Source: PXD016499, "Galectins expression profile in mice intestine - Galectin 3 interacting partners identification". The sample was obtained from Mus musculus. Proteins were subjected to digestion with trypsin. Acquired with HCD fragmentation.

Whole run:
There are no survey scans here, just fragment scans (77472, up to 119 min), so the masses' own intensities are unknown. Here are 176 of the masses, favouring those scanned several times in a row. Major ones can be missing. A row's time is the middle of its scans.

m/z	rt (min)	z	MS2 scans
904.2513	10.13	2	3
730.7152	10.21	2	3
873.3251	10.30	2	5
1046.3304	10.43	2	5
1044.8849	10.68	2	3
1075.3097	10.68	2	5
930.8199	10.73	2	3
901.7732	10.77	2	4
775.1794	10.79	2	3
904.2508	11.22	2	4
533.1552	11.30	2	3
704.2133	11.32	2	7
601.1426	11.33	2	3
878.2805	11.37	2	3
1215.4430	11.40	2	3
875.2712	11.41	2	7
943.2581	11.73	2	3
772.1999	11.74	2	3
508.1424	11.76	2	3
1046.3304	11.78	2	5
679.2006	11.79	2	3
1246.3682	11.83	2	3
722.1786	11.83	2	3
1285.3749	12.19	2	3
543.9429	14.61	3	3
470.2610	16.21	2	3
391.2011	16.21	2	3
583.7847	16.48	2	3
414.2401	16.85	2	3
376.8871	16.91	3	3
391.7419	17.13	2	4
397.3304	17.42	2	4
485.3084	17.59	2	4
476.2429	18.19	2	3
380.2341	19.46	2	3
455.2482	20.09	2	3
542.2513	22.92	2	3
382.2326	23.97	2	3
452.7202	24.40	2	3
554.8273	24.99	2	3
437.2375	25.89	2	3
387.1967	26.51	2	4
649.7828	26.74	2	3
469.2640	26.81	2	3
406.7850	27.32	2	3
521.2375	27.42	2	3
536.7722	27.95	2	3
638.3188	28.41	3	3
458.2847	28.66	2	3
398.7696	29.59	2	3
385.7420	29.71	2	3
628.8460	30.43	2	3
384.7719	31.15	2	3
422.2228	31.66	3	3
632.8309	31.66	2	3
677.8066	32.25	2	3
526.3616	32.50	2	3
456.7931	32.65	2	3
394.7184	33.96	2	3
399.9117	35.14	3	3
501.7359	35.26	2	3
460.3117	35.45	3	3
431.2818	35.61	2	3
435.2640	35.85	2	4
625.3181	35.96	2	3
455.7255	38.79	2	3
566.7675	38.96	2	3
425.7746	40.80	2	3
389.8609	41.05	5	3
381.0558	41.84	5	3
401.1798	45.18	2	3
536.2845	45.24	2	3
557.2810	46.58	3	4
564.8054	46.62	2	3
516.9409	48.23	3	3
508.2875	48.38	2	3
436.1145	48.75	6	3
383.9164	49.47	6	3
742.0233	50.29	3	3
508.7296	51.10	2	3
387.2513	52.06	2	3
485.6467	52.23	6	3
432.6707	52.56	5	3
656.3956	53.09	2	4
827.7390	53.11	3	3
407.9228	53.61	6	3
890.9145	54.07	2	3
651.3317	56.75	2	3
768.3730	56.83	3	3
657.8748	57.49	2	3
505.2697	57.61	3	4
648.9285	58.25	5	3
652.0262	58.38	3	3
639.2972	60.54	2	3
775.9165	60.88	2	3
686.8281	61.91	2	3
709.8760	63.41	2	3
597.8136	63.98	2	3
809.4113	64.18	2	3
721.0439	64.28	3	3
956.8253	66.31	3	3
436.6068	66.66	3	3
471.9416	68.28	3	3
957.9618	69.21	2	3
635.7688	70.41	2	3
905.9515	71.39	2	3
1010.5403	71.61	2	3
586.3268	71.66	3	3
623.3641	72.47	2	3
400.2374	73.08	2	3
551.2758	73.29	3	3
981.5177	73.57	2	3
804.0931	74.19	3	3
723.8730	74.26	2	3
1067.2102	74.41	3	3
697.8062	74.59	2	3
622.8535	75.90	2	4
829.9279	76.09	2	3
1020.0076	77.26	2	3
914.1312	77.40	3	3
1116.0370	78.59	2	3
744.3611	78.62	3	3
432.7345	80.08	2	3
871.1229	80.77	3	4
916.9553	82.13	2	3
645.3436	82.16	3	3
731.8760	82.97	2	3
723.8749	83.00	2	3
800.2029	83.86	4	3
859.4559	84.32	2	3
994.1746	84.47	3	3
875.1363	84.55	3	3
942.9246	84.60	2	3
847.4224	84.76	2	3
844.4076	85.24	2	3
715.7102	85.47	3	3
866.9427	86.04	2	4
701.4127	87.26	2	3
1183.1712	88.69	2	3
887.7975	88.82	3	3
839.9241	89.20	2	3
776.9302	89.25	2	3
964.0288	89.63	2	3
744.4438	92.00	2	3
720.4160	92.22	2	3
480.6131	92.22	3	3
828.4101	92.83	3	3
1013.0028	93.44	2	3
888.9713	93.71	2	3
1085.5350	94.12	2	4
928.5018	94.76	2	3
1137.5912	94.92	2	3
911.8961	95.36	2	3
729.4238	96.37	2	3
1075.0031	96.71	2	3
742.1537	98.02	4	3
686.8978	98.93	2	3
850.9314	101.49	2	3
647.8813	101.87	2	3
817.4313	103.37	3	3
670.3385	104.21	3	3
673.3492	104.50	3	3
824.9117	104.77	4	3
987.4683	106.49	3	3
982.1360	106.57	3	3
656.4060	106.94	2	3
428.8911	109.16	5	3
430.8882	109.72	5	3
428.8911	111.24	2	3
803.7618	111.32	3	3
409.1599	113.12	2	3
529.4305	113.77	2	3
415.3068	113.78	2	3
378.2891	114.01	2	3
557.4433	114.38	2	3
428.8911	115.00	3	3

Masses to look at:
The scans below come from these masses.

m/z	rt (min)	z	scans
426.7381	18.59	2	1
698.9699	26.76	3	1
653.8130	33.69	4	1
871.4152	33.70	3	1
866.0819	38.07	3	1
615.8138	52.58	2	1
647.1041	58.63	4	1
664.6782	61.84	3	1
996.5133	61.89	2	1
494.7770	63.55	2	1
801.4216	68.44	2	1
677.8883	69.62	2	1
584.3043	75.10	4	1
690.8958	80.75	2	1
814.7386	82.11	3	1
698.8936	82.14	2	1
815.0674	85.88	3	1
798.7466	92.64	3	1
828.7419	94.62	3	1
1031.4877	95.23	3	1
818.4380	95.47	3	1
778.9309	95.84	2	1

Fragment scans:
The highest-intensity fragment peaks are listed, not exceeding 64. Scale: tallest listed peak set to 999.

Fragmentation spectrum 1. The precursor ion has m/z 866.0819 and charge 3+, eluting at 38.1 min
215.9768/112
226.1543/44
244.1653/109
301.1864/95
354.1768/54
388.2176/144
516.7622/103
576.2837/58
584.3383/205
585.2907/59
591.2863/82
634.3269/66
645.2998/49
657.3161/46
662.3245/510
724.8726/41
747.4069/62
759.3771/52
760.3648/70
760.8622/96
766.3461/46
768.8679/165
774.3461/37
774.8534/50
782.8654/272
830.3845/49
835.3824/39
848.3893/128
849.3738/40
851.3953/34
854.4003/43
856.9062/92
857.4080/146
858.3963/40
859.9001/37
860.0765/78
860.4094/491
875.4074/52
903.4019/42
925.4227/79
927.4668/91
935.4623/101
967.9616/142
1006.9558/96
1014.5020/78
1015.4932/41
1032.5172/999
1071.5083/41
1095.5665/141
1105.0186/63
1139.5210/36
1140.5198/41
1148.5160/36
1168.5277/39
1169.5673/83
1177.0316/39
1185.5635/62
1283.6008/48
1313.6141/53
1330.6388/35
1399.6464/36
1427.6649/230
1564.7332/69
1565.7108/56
Interpretation: REAAYAPPASGNQNHPGMYPVSGPK
Confidence: 99%
Fragment assignments:
y10	1032.5172
b6	662.3245
precursor-NH3^3+	860.4094
b15^2+	782.8654
b14	1427.6649
y6	584.3383
y4	388.2176
y19^2+	967.9616
y2	244.1653
y10^2+	516.7622
y9	935.4623
b19^2+	1006.9558
y3	301.1864
b9	927.4668
y11	1169.5673
b5	591.2863
b18^2+	925.4227
precursor-H2O^3+	860.0765
b10	1014.5020
b15	1564.7332
a6	634.3269
b21^2+	1105.0186
y7	747.4069
b12	1185.5635
y11^2+	585.2907
y11-H2O^2+	576.2837
y15-NH3	1565.7108
b13	1313.6141
b7	759.3771
b15-NH3^2+ iso1	774.8534
b6-NH3	645.2998
b13^2+	657.3161
y2-H2O	226.1543
b11	1071.5083
y10-NH3	1015.4932
y16^2+	835.3824
b12-NH3	1168.5277
b23^2+	1177.0316
b15-NH3^2+	774.3461
b17^2+	859.9001
b22^2+	1148.5160
b22-H2O^2+	1139.5210
b17-NH3^2+	851.3953

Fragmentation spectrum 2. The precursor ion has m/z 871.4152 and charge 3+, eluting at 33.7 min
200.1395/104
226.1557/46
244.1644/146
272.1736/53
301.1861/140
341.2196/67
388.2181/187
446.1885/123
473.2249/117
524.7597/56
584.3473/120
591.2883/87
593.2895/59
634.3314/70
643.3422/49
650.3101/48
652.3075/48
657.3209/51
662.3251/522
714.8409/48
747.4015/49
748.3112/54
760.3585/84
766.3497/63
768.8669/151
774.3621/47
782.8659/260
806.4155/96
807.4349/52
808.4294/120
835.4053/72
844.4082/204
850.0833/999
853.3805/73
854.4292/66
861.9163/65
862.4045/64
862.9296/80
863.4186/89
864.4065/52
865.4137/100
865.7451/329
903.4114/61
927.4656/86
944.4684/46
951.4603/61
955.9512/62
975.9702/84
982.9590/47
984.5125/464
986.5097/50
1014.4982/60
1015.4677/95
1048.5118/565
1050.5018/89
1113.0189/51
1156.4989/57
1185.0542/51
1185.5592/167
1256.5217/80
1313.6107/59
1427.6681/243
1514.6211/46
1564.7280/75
Compared with scan 1, this peptide measures about 16.00 Da heavier. Shared peaks include that scan's b14, b15, b15^2+, y2, y3, y4, y6 and y7. Shifted by that mass, divided by the ion's charge: scan 1's b21^2+ to 1113.0189, b23^2+ to 1185.0542, y9 to 951.4603, y10 to 1048.5118, y10^2+ to 524.7597.
Interpretation: REAAYAPPASGNQNHPGM[Oxidation]YPVSGPK
Confidence: 99%
Fragment assignments:
precursor-CH4SO^3+	850.0833
y10	1048.5118
b6	662.3251
y10-CH4SO	984.5125
precursor-NH3^3+	865.7451
b15^2+	782.8659
b14	1427.6681
y4	388.2181
b12	1185.5592
y2	244.1644
y3	301.1861
y6	584.3473
precursor-H2O^3+	865.4137
b5	591.2883
b9	927.4656
y19^2+	975.9702
b15	1564.7280
a6	634.3314
y9	951.4603
b10	1014.4982
b12^2+	593.2895
b13	1313.6107
y10^2+	524.7597
b23^2+	1185.0542
b13^2+	657.3209
b21^2+	1113.0189
a10	986.5097
y7	747.4015
y12^2+	650.3101
b15-NH3^2+	774.3621
y2-H2O	226.1557

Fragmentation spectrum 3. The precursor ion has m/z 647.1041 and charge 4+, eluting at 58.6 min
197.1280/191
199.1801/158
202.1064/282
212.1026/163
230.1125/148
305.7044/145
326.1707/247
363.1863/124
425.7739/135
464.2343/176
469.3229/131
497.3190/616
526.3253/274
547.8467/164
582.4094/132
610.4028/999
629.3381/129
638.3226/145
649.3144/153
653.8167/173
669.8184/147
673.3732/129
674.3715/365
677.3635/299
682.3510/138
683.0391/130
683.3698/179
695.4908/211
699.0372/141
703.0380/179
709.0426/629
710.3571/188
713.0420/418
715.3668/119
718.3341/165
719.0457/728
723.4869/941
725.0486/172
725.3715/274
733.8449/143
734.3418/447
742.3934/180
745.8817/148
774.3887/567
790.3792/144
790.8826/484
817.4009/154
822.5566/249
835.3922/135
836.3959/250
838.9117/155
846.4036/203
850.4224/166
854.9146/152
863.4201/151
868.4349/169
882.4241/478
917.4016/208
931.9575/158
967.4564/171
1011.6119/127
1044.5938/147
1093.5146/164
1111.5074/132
Interpretation: RLNIIIVSEGAIDM[Oxidation]QNKPITSEK
Confidence: 99%
Fragment assignments:
b5	610.4028
b6	723.4869
b4	497.3190
y14^2+	774.3887
y16^2+	882.4241
y6	674.3715
b7	822.5566
a6	695.4908
y12^2+	710.3571
y14-CH4SO^2+	742.3934
y4	464.2343
y11^2+	653.8167
y16-CH4SO^2+	850.4224
y17^2+	931.9575
y15^2+	838.9117
y13^2+	745.8817
b5^2+	305.7044
a5	582.4094
a4	469.3229
y3	363.1863

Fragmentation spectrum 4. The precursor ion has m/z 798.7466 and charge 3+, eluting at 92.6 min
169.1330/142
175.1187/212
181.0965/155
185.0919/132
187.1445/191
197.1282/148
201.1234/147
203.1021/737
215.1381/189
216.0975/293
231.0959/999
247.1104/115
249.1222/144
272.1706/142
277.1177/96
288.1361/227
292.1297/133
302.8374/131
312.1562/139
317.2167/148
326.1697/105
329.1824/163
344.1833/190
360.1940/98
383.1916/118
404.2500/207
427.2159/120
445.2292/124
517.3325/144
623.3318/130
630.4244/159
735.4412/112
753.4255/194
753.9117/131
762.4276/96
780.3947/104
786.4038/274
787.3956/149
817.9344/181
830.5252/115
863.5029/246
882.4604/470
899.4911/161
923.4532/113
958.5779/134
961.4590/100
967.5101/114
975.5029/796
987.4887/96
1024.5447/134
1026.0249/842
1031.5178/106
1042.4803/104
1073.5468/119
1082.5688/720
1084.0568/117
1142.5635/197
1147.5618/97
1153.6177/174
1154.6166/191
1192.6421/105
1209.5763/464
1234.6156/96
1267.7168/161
Interpretation: TELTWEEERDFGASLLLSGLK
Confidence: 99%
Fragment assignments:
b2	231.0959
y18^2+	1026.0249
y17^2+	975.5029
a2	203.1021
y19^2+	1082.5688
y16^2+	882.4604
internal GAS	216.0975
internal TW	288.1361
y4	404.2500
y14^2+	753.4255
internal LT-CO	187.1445
b3	344.1833
internal LT	215.1381
y15^2+	817.9344
internal GASL	329.1824
y6	630.4244
internal LT-H2O	197.1282
y3	317.2167
internal SL	201.1234
y5	517.3325
y10	958.5779
b4	445.2292
b4-H2O	427.2159
y19-H2O^2+	1073.5468
y8	830.5252
b3-H2O	326.1697
b17-NH3^2+	987.4887

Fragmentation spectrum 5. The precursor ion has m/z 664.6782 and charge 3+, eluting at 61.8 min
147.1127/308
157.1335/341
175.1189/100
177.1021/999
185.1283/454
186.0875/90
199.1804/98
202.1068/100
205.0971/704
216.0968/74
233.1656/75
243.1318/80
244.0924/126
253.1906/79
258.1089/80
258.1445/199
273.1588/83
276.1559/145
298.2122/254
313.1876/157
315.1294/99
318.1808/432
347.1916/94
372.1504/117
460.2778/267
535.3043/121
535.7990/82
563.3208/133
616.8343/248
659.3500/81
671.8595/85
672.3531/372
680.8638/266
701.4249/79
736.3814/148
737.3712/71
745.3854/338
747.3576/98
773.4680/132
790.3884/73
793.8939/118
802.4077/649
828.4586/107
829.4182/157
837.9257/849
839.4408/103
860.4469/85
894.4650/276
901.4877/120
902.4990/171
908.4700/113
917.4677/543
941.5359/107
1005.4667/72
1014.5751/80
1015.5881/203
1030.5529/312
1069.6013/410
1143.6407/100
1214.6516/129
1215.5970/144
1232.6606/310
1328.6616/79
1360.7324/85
Interpretation: GFLANEQYGALRPDLAEK
Confidence: 99%
Fragment assignments:
a2	177.1021
y15^2+	837.9257
b2	205.0971
y14^2+	802.4077
internal LA	185.1283
b3	318.1808
y10	1069.6013
y6	672.3531
internal LA-CO	157.1335
y13^2+	745.3854
y11	1232.6606
y1	147.1127
y16^2+	894.4650
y4	460.2778
y12^2+	680.8638
y11^2+	616.8343
y2-H2O	258.1445
y15-NH3^2+	829.4182
y13-H2O^2+	736.3814
y2	276.1559
y11-H2O	1214.6516
internal NE	244.0924
y10^2+	535.3043
y14-NH3^2+	793.8939
internal NEQ	372.1504
y7	828.4586
y8	941.5359
internal ANE	315.1294
y3	347.1916
internal AN	186.0875
y12-H2O^2+	671.8595
y12	1360.7324
internal EQ	258.1089
internal NE-CO	216.0968

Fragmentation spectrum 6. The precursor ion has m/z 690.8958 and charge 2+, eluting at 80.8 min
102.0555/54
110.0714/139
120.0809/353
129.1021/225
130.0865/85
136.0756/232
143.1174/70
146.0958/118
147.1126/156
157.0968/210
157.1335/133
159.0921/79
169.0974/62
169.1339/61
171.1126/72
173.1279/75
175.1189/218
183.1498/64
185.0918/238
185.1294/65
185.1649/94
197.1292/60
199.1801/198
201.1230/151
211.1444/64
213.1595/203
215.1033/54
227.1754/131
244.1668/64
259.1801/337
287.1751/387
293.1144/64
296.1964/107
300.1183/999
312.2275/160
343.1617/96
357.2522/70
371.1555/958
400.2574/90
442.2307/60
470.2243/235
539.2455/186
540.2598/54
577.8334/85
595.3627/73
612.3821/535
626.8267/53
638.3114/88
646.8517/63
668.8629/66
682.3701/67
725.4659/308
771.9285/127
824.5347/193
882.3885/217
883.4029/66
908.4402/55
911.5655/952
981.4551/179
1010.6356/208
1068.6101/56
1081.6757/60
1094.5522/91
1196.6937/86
Interpretation: [Delta:H(2)C(2)]-SADAVSVIPVLQR
Confidence: 85%
Fragment assignments:
b3	300.1183
b4	371.1555
y8	911.5655
y5	612.3821
y6	725.4659
b2	185.0918
b5	470.2243
y1	175.1189
a2	157.0968
y9	1010.6356
internal VI	213.1595
y7	824.5347
b6-H2O	539.2455
a4	343.1617
internal VI-CO	185.1649
b7-H2O	638.3114
y11	1196.6937
internal AV	171.1126
internal AV-CO	143.1174
internal IP	211.1444
internal IP-CO	183.1498
internal PV-CO	169.1339
internal PV	197.1292
y10	1081.6757
a5	442.2307

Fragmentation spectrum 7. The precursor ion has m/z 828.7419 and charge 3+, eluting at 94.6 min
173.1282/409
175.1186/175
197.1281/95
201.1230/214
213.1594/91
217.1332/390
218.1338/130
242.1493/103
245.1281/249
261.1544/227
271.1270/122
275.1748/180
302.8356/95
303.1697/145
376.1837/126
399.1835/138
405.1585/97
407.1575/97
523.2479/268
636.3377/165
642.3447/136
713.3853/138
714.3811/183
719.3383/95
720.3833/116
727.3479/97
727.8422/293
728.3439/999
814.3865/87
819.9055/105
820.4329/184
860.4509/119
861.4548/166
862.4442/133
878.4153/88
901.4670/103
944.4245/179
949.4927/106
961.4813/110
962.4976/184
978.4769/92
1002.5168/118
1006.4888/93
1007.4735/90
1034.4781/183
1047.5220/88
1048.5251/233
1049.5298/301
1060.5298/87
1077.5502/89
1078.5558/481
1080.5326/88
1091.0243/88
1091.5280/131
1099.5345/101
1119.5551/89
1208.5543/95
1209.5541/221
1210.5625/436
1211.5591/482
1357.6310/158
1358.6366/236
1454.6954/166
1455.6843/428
Interpretation: [Acetyl]-IDQLEC[Carbamidomethyl]DHQLIQEALIFDNK
Confidence: 40%
Fragment assignments:
y4	523.2479
y2	261.1544
y5	636.3377
b3	399.1835
y3	376.1837
b2	271.1270
y8	949.4927
y9	1077.5502
y9-NH3	1060.5298

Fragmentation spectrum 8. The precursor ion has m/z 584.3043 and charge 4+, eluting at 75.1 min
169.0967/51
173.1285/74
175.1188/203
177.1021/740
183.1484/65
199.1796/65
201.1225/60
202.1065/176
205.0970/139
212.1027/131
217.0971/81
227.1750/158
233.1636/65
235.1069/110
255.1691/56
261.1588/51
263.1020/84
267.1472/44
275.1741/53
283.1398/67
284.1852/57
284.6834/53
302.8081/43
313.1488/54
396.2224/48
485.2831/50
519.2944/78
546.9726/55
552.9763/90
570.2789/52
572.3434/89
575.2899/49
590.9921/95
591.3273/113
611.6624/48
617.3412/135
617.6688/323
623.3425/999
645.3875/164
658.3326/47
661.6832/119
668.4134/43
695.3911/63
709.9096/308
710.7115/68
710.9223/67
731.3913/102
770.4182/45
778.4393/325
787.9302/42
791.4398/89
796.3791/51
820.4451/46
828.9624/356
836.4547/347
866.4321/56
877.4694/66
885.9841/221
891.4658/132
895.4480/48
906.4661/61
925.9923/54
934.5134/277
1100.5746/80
Interpretation: GFFDPNTHENLTYLQLLRR
Confidence: 99%
Fragment assignments:
y15^3+	623.3425
a2	177.1021
y13^2+	828.9624
y12^2+	778.4393
y11^2+	709.9096
y15^2+	934.5134
y14^2+	885.9841
y1	175.1188
y10^2+	645.3875
internal LL	227.1750
b2	205.0970
internal PN	212.1027
y16^3+	661.6832
y14^3+ iso1	591.3273
internal FD-CO	235.1069
y14^3+	590.9921
y13^3+	552.9763
internal FD	263.1020
y12^3+	519.2944
y17^3+	710.7115
y14-NH3^2+	877.4694
internal LL-CO	199.1796
y15-NH3^2+	925.9923
internal PNT	313.1488
y13-NH3^2+	820.4451
y5-NH3	668.4134

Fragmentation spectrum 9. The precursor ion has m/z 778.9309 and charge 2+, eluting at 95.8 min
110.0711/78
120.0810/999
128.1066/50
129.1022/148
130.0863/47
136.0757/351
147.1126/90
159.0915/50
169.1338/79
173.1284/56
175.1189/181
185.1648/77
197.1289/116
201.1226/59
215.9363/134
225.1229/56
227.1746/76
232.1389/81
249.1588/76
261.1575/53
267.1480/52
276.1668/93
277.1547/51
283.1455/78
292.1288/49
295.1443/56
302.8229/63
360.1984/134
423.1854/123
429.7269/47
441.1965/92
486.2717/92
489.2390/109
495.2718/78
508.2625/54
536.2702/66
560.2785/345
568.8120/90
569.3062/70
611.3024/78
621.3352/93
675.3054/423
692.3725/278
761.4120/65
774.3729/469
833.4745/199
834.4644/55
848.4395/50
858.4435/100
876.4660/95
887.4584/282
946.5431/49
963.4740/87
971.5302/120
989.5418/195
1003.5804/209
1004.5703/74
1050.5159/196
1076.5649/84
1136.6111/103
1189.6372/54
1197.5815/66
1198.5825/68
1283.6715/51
Interpretation: [Gln->pyro-Glu]-QLESLGISLQTSGIK
Confidence: 90%
Fragment assignments:
y10	1003.5804
y8	833.4745
y1-H2O	129.1022
b4-H2O	423.1854
a2	197.1289
b4	441.1965
y1	147.1126
b6	611.3024
b5-H2O	536.2702
b2	225.1229
y1-NH3	130.0863
Another precursor seems to contribute: QLHELAPSIFFYLVDAEQGR [z=3] - y1 175.1189, y2 232.1389, y3 360.1984, y4 489.2390, y5 560.2785, b5 621.3352, y6 675.3054, b6 692.3725, y7 774.3729, y8 887.4584, b9 989.5418, y9 1050.5159, b10 1136.6111, y10 1197.5815, b11 1283.6715

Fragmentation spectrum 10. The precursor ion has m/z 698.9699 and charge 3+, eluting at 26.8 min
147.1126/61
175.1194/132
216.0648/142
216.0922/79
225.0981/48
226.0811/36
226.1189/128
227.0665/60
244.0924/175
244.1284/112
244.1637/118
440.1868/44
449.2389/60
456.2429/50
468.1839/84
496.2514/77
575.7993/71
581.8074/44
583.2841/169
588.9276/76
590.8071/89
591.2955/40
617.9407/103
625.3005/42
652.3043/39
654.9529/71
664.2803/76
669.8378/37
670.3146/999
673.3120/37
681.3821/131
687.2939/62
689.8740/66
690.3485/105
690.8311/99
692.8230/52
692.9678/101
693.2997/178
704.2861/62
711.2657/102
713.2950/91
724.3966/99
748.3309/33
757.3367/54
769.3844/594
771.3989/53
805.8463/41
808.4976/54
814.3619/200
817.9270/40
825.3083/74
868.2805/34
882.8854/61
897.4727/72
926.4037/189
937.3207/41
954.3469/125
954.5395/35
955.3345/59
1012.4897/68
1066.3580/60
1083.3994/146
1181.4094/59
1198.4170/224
Interpretation: DQSHNENEEDKVSSSSFR
Confidence: 99%
Fragment assignments:
y6	670.3146
y7	769.3844
b10	1198.4170
y14^2+	814.3619
y16^2+	926.4037
precursor-NH3^3+	693.2997
b2	244.0924
y5	583.2841
b9	1083.3994
y1	175.1194
b8	954.3469
internal DK	244.1284
y16^3+	617.9407
b6	711.2657
precursor-H2O^3+	692.9678
b12^2+	713.2950
b4	468.1839
y4	496.2514
y15^3+	588.9276
b7	825.3083
y8	897.4727
y9	1012.4897
b12-H2O^2+	704.2861
y15^2+	882.8854
b9-NH3	1066.3580
y8^2+	449.2389
b2-NH3	227.0665
b10-NH3	1181.4094
y13^2+	757.3367
y12^2+	692.8230
internal SH	225.0981
a4	440.1868
b8-NH3	937.3207
y14-NH3^2+	805.8463
y6-H2O	652.3043
b2-H2O	226.0811
y13-H2O^2+	748.3309

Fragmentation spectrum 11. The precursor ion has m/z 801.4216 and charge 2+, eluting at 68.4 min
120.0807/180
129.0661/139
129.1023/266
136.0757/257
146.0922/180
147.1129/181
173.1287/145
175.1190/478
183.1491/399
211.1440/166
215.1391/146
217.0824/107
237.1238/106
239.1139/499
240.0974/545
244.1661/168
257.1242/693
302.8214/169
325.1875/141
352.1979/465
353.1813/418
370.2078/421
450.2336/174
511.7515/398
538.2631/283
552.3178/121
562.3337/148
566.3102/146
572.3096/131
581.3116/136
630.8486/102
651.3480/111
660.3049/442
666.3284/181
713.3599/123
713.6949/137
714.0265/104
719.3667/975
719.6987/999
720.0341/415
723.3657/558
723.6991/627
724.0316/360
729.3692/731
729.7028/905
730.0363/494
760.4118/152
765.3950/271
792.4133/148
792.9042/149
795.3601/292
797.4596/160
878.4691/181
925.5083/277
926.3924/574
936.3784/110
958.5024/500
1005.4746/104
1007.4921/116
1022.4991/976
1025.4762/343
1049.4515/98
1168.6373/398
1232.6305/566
Interpretation: QQLPLPGEM[Oxidation]NAFLK
Confidence: 90%
Fragment assignments:
y9	1022.4991
b2	257.1242
y11	1232.6305
b2-NH3	240.0974
y9-CH4SO	958.5024
b2-H2O	239.1139
b3-H2O	352.1979
b3	370.2078
b3-NH3	353.1813
y9^2+	511.7515
y11-CH4SO	1168.6373
y1-H2O	129.1023
y1	147.1129
Imm-F	120.0807
b4-NH3	450.2336
precursor-NH3^2+	792.9042
precursor-H2O^2+	792.4133
b5-H2O	562.3337
y9-NH3	1005.4746
Another precursor seems to contribute: TVM[Oxidation]AHGC[Carbamidomethyl]YLSEEELNIFSER [z=3] - y1 175.1190, y4 538.2631, y5 651.3480, y7 878.4691, b9 1049.4515

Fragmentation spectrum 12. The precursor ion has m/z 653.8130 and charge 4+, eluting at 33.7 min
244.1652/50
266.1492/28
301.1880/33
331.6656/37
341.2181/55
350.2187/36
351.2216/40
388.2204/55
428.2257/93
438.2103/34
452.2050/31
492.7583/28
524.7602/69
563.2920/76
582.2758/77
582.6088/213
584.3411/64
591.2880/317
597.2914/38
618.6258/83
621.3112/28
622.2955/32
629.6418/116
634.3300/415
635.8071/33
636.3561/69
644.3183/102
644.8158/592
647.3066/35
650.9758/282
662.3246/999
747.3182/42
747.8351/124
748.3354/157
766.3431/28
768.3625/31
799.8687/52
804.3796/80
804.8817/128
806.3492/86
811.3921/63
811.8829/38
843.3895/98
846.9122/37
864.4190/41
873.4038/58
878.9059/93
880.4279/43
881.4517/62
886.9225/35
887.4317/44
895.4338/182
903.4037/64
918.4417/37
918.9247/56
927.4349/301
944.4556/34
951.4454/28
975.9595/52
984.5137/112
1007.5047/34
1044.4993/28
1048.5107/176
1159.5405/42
Same neutral mass as scan 2, at another charge and at about the same time. Shared peaks include that scan's b6, y2, y3, y4, y6, y10, y10^2+ and y19^2+.
Interpretation: REAAYAPPASGNQNHPGM[Oxidation]YPVSGPK
Confidence: 99%
Fragment assignments:
b6	662.3246
a6	634.3300
b5	591.2880
y18^2+	927.4349
y19^3+	650.9758
y18-CH4SO^2+	895.4338
y10	1048.5107
y10-CH4SO	984.5137
b6-H2O	644.3183
y16^2+	843.3895
b4	428.2257
y17^2+	878.9059
y18^3+	618.6258
a5	563.2920
y10^2+	524.7602
y6	584.3411
y16-CH4SO^2+	811.3921
y18-NH3^2+	918.9247
y4	388.2204
y19^2+	975.9595
y15^2+	799.8687
y2	244.1652
y17-CH4SO^2+	846.9122
b6^2+	331.6656
y3	301.1880
y10-CH4SO^2+	492.7583
internal APP	266.1492

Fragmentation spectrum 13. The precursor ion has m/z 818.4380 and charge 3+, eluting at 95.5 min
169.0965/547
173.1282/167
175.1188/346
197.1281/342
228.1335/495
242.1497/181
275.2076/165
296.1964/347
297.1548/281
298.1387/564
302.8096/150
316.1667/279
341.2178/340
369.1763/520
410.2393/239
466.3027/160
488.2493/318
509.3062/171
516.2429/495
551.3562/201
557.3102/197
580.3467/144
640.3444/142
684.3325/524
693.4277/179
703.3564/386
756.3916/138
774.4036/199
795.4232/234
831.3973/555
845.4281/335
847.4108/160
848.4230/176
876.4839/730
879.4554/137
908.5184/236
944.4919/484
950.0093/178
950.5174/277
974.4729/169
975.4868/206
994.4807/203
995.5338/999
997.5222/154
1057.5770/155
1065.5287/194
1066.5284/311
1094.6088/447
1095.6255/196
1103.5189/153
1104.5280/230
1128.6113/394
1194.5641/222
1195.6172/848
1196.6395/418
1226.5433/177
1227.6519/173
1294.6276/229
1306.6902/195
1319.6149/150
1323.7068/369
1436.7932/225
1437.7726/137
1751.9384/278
Interpretation: SVPAEAFPAFLQTVSLEDYLKK
Confidence: 90%
Fragment assignments:
y8	995.5338
y15^2+	876.4839
internal PAE	298.1387
b2-H2O	169.0965
b7-H2O	684.3325
internal PAEA	369.1763
internal PAEAF	516.2429
y9	1094.6088
y11	1323.7068
internal AFP	316.1667
y15	1751.9384
y16^2+ iso1	950.5174
y7	908.5184
y6	795.4232
y12	1436.7932
y4	551.3562
internal PAFLQ	557.3102
y11-NH3	1306.6902
y16^2+	950.0093
y2	275.2076

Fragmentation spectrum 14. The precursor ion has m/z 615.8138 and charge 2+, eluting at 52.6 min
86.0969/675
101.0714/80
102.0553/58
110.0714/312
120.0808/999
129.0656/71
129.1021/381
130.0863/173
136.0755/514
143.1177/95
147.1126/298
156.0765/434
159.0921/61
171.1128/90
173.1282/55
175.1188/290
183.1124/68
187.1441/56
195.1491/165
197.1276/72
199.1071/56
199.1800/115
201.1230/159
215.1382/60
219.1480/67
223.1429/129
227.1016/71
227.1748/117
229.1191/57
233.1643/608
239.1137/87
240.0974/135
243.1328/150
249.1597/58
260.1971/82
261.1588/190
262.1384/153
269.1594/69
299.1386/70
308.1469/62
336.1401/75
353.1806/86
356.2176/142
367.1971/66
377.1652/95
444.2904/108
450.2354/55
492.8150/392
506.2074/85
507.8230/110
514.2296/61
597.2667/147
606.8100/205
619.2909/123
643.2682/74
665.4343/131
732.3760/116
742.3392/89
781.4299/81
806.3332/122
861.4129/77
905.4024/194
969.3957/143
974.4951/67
Interpretation: QQLELLEDDK
Confidence: 99%
Fragment assignments:
Imm-L/I	86.0969
y1-H2O	129.1021
y1	147.1126
precursor-H2O^2+	606.8100
y1-NH3	130.0863
y2	262.1384
internal LEL	356.2176
b2-NH3	240.0974
y5	619.2909
y6	732.3760
y3	377.1652
b2-H2O	239.1137
b3-NH3	353.1806
y4	506.2074
a1	101.0714
y7	861.4129
y8	974.4951
Imm-E	102.0553

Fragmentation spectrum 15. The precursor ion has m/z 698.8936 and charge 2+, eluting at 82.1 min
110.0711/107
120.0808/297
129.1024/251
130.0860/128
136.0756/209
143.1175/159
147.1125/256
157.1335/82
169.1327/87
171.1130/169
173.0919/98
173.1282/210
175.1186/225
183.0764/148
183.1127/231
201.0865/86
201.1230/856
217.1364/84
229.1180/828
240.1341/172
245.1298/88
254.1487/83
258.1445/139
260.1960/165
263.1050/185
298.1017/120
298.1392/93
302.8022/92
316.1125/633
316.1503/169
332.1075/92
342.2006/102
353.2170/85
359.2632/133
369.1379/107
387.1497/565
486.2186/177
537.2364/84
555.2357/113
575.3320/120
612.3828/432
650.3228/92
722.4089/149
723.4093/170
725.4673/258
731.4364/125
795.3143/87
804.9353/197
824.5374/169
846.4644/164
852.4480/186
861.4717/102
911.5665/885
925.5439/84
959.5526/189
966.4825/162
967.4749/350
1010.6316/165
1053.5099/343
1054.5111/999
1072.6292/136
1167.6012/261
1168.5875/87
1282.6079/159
Against scan 6, the neutral mass is about 16.00 Da heavier. Shared peaks include scan 6's y1, y5, y6, y7, y8 and y9. Shifted by that mass: scan 6's b2 to 201.0865, b3 to 316.1125, b4 to 387.1497, b5 to 486.2186.
Interpretation: [Acetyl]-SADAVSVIPVLQR
Confidence: 85%
Fragment assignments:
y8	911.5665
b3	316.1125
b4	387.1497
y5	612.3828
y6	725.4673
y1	175.1186
b5	486.2186
internal AVS-H2O	240.1341
y7	824.5374
y9	1010.6316
b2-H2O	183.0764
internal AVS	258.1445
b3-H2O	298.1017
b6-H2O	555.2357
b4-H2O	369.1379
a2	173.0919
b2	201.0865

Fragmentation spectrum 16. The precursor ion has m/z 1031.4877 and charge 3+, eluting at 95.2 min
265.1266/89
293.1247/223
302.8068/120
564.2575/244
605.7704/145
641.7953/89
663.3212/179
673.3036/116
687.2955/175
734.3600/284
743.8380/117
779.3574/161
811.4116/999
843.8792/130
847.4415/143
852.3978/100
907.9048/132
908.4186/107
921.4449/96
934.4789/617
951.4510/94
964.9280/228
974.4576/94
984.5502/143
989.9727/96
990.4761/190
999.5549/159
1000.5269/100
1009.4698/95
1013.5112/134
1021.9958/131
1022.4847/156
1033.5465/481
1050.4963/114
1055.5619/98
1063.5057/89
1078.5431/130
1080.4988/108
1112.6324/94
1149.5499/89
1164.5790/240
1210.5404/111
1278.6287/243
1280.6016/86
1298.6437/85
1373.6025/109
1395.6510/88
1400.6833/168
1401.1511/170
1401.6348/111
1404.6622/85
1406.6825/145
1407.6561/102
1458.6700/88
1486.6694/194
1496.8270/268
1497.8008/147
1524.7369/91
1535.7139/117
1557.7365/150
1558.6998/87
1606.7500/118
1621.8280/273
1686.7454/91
Interpretation: [Delta:H(2)C(2)]-EHPDRFIEC[Carbamidomethyl]YIAEQNMVSIAVGC[Carbamidomethyl]ATR
Confidence: 75%
Fragment assignments:
y9	934.4789
y10	1033.5465
y7	734.3600
y5	564.2575
y12	1278.6287
y11	1164.5790
b15^2+	964.9280
b2	293.1247
b11	1486.6694
y6	663.3212
b10^2+	687.2955
y24^2+	1400.6833
b12^2+	779.3574
b12	1557.7365
y13	1406.6825
b9^2+	605.7704
y8	847.4415
b14^2+	907.9048
y18^2+	1021.9958
b13^2+	843.8792
y15	1606.7500
y14	1535.7139
b11^2+	743.8380
b8	1050.4963
b9	1210.5404
b10	1373.6025
b7	921.4449
b13	1686.7454
a2	265.1266
a11	1458.6700

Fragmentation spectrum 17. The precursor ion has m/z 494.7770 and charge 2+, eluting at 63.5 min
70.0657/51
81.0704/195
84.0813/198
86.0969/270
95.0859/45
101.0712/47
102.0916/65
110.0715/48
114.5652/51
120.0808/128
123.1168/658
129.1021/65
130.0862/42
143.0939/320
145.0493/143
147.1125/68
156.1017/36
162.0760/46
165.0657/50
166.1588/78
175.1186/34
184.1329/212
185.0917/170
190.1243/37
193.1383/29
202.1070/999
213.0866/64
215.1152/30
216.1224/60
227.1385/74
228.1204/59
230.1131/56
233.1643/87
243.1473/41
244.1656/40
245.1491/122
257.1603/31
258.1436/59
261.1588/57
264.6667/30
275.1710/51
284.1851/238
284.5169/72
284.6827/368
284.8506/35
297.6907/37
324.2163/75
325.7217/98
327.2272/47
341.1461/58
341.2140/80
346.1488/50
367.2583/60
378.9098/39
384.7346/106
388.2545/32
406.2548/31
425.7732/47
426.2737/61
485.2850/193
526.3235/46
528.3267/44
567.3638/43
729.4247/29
Interpretation: [Delta:H(2)C(2)]-DAQLFIQK
Confidence: 35%
Fragment assignments:
Imm-L/I	86.0969
Imm-K-NH3	84.0813
a2	185.0917
Imm-F	120.0808
y1	147.1125
y1-H2O	129.1021
b2	213.0866
y2-NH3	258.1436
b3	341.1461
y2	275.1710
Imm-Q	101.0712
y1-NH3	130.0862
y3	388.2545
y2-H2O	257.1603

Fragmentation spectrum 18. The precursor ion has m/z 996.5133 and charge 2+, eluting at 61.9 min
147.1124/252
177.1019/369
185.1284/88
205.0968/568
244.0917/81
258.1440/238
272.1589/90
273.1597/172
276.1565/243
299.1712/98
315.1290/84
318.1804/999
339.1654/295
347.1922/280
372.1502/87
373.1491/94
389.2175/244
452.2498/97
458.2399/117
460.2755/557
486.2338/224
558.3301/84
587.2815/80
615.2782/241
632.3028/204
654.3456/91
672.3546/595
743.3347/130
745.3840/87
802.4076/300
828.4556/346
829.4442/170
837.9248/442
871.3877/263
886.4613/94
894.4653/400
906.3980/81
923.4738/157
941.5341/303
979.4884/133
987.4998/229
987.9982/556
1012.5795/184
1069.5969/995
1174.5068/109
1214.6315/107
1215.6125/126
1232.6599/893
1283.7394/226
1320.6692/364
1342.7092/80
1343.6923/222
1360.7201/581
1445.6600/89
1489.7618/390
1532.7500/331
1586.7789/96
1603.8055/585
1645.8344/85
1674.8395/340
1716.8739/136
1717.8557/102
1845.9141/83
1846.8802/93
The same neutral mass as scan 5, at another charge and at about the same time. The peaks in common include scan 5's y8, y10, y11, y12, y13^2+, y14^2+, y15^2+ and y16^2+.
Interpretation: GFLANEQYGALRPDLAEK
Confidence: 99%
Fragment assignments:
b3	318.1804
y10	1069.5969
y11	1232.6599
y6	672.3546
y14	1603.8055
y12	1360.7201
b2	205.0968
y4	460.2755
precursor-NH3^2+	987.9982
y15^2+	837.9248
y16^2+	894.4653
y13	1489.7618
a2	177.1019
b12	1320.6692
y7	828.4556
y15	1674.8395
b14	1532.7500
y8	941.5341
y14^2+	802.4076
y3	347.1922
y1	147.1124
b4	389.2175
y2	276.1565
b6-NH3	615.2782
y2-H2O	258.1440
precursor-H2O^2+	987.4998
b5-NH3	486.2338
y12-NH3	1343.6923
b6	632.3028
y9	1012.5795
b16	1716.8739
b7-NH3	743.3347
internal LAN	299.1712
y14-NH3	1586.7789
y6-H2O	654.3456
internal LA	185.1284
y13^2+	745.3840
internal NEQ	372.1502
b15	1645.8344
internal ANE	315.1290
b17	1845.9141
internal NE	244.0917
b8-NH3	906.3980
y12-H2O	1342.7092

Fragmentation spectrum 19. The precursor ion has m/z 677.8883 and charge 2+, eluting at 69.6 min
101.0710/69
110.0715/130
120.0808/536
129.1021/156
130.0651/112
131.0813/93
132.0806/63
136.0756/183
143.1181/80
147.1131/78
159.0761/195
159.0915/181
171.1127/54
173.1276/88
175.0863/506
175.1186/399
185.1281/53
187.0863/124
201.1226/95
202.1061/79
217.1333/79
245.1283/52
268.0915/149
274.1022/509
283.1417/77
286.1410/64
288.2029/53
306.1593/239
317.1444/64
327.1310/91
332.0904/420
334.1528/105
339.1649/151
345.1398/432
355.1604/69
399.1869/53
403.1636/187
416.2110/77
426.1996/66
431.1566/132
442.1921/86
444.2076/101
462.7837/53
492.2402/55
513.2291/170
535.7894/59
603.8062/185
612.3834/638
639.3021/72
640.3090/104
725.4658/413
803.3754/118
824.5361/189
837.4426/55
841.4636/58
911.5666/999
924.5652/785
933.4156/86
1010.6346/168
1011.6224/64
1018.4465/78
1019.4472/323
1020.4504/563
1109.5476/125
Compared with scan 6, the neutral mass is about 26.02 Da lighter. The peaks in common include that scan's y1, y5, y6, y7, y8 and y9. Shifted by that mass: that scan's b2 to 159.0761, b3 to 274.1022, b4 to 345.1398, b5 to 444.2076.
Interpretation: SADAVSVIPVLQR
Confidence: 99%
Fragment assignments:
y8	911.5666
y5	612.3834
b3	274.1022
b4	345.1398
y6	725.4658
y1	175.1186
b2	159.0761
y7	824.5361
b6-H2O	513.2291
y9	1010.6346
b5	444.2076
a2	131.0813
b4-H2O	327.1310
a5	416.2110
Imm-Q	101.0710
b5-H2O	426.1996
a4	317.1444
internal DAV	286.1410

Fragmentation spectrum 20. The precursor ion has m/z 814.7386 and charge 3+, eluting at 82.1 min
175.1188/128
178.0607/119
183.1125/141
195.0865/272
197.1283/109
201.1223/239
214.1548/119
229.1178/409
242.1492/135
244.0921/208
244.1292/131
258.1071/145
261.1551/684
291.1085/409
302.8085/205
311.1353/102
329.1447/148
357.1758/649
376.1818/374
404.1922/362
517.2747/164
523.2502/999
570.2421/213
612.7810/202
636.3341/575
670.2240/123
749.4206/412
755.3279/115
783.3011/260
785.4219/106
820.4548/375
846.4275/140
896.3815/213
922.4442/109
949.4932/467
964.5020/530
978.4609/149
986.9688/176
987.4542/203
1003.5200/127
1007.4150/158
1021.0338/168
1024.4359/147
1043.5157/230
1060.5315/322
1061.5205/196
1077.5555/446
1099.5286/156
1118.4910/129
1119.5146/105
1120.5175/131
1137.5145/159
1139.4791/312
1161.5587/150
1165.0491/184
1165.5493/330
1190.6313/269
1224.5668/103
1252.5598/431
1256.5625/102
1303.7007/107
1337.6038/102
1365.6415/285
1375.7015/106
Interpretation: IDQLEC[Carbamidomethyl]DHQLIQEALIFDNK
Confidence: 99%
Fragment assignments:
y4	523.2502
y2	261.1551
b3	357.1758
y5	636.3341
y8	949.4932
y9	1077.5555
b10	1252.5598
y6	749.4206
b2	229.1178
y7	820.4548
y3	376.1818
y19^2+ iso1	1165.5493
y9-NH3	1060.5315
b9	1139.4791
b11	1365.6415
y10	1190.6313
a2	201.1223
y17^2+	1043.5157
b9^2+	570.2421
internal DQ	244.0921
y19^2+	1165.0491
y16^2+	986.9688
y16-NH3^2+	978.4609
internal QEA	329.1447
internal QE	258.1071
internal QL	242.1492
y2-NH3	244.1292
internal QL-CO	214.1548
y15^2+	922.4442
a10	1224.5668
internal QEA-H2O	311.1353

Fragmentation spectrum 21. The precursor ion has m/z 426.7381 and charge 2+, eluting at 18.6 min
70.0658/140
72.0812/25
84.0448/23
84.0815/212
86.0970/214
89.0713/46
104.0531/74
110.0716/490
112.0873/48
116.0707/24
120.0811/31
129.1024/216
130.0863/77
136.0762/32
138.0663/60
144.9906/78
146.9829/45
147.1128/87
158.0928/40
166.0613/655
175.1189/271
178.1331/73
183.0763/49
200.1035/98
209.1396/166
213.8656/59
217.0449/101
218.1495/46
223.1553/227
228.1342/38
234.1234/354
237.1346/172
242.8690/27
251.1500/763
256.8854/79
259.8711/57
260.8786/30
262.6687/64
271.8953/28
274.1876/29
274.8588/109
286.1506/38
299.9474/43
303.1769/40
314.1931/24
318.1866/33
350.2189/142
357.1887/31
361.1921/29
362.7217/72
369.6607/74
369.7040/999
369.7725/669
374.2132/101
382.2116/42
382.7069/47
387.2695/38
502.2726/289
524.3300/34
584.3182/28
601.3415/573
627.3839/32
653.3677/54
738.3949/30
Interpretation: AQEHLVR
Confidence: 95%
Fragment assignments:
Imm-H	110.0716
y1	175.1189
Imm-L/I	86.0970
b2	200.1035
y4^2+	262.6687
y5	653.3677
b2-NH3	183.0763
Imm-R-NH3	112.0873
y6-NH3^2+	382.7069
y6-H2O^2+	382.2116
y1-NH3	158.0928
y3	387.2695
y4	524.3300
y5-H2O^2+	318.1866
y2	274.1876
Imm-V	72.0812
Imm-E-H2O	84.0448
Another precursor seems to contribute: IHVQAQR [z=2] - b2 251.1500, y2 303.1769, b3 350.2189, y3 374.2132, y4 502.2726, y5 601.3415

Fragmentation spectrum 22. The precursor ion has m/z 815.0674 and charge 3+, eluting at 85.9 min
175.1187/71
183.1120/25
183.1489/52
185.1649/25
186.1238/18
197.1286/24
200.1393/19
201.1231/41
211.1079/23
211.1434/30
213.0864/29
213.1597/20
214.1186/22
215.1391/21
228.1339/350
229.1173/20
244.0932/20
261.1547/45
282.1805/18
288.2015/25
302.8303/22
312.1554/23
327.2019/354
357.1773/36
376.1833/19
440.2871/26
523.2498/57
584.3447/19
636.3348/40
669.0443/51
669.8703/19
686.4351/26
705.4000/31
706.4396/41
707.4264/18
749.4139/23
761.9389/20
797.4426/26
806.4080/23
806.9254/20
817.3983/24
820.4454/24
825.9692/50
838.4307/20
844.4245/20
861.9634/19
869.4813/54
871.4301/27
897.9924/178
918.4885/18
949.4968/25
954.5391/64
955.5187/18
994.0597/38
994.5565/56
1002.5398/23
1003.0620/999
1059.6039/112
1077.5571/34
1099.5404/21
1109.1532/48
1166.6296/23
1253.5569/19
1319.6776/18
Against scan 20, the neutral mass is about 0.99 Da heavier. Recurring here: scan 20's y2, y3, y4, y5, y6, y7, y8 and y9. Shifted by that mass: that scan's b10 to 1253.5569.
Interpretation: IDQLEC[Carbamidomethyl]DHQ[Deamidated]LIQEALIFDNK
Confidence: 75%
Competing matches: IDQLEC[Carbamidomethyl]DHQLIQEALIFDNK via the M+1 peak 5%
A deamidated peptide is hard to tell from a heavier isotope of the unmodified one.
Fragment assignments, taking the likeliest candidate:
y4	523.2498
y2	261.1547
a2	201.1231
y5	636.3348
b3	357.1773
y9	1077.5571
y8	949.4968
y7	820.4454
b2-H2O	211.1079
y6	749.4139
b2	229.1173
b10	1253.5569
y3	376.1833

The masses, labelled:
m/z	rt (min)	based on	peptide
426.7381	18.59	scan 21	AQEHLVR
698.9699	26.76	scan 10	DQSHNENEEDKVSSSSFR
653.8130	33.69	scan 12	REAAYAPPASGNQNHPGM[Oxidation]YPVSGPK
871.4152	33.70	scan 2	REAAYAPPASGNQNHPGM[Oxidation]YPVSGPK
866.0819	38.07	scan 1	REAAYAPPASGNQNHPGMYPVSGPK
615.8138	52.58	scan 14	QQLELLEDDK
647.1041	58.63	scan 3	RLNIIIVSEGAIDM[Oxidation]QNKPITSEK
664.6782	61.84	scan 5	GFLANEQYGALRPDLAEK
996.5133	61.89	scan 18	GFLANEQYGALRPDLAEK
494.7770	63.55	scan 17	[Delta:H(2)C(2)]-DAQLFIQK (only a guess)
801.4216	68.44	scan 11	QQLPLPGEM[Oxidation]NAFLK
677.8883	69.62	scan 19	SADAVSVIPVLQR
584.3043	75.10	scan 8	GFFDPNTHENLTYLQLLRR
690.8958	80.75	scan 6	[Delta:H(2)C(2)]-SADAVSVIPVLQR
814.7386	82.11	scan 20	IDQLEC[Carbamidomethyl]DHQLIQEALIFDNK
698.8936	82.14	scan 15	[Acetyl]-SADAVSVIPVLQR
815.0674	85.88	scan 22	IDQLEC[Carbamidomethyl]DHQ[Deamidated]LIQEALIFDNK (uncertain)
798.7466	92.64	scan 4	TELTWEEERDFGASLLLSGLK
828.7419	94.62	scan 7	[Acetyl]-IDQLEC[Carbamidomethyl]DHQLIQEALIFDNK (only a guess)
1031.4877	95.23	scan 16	[Delta:H(2)C(2)]-EHPDRFIEC[Carbamidomethyl]YIAEQNMVSIAVGC[Carbamidomethyl]ATR (uncertain)
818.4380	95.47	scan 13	SVPAEAFPAFLQTVSLEDYLKK
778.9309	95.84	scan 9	[Gln->pyro-Glu]-QLESLGISLQTSGIK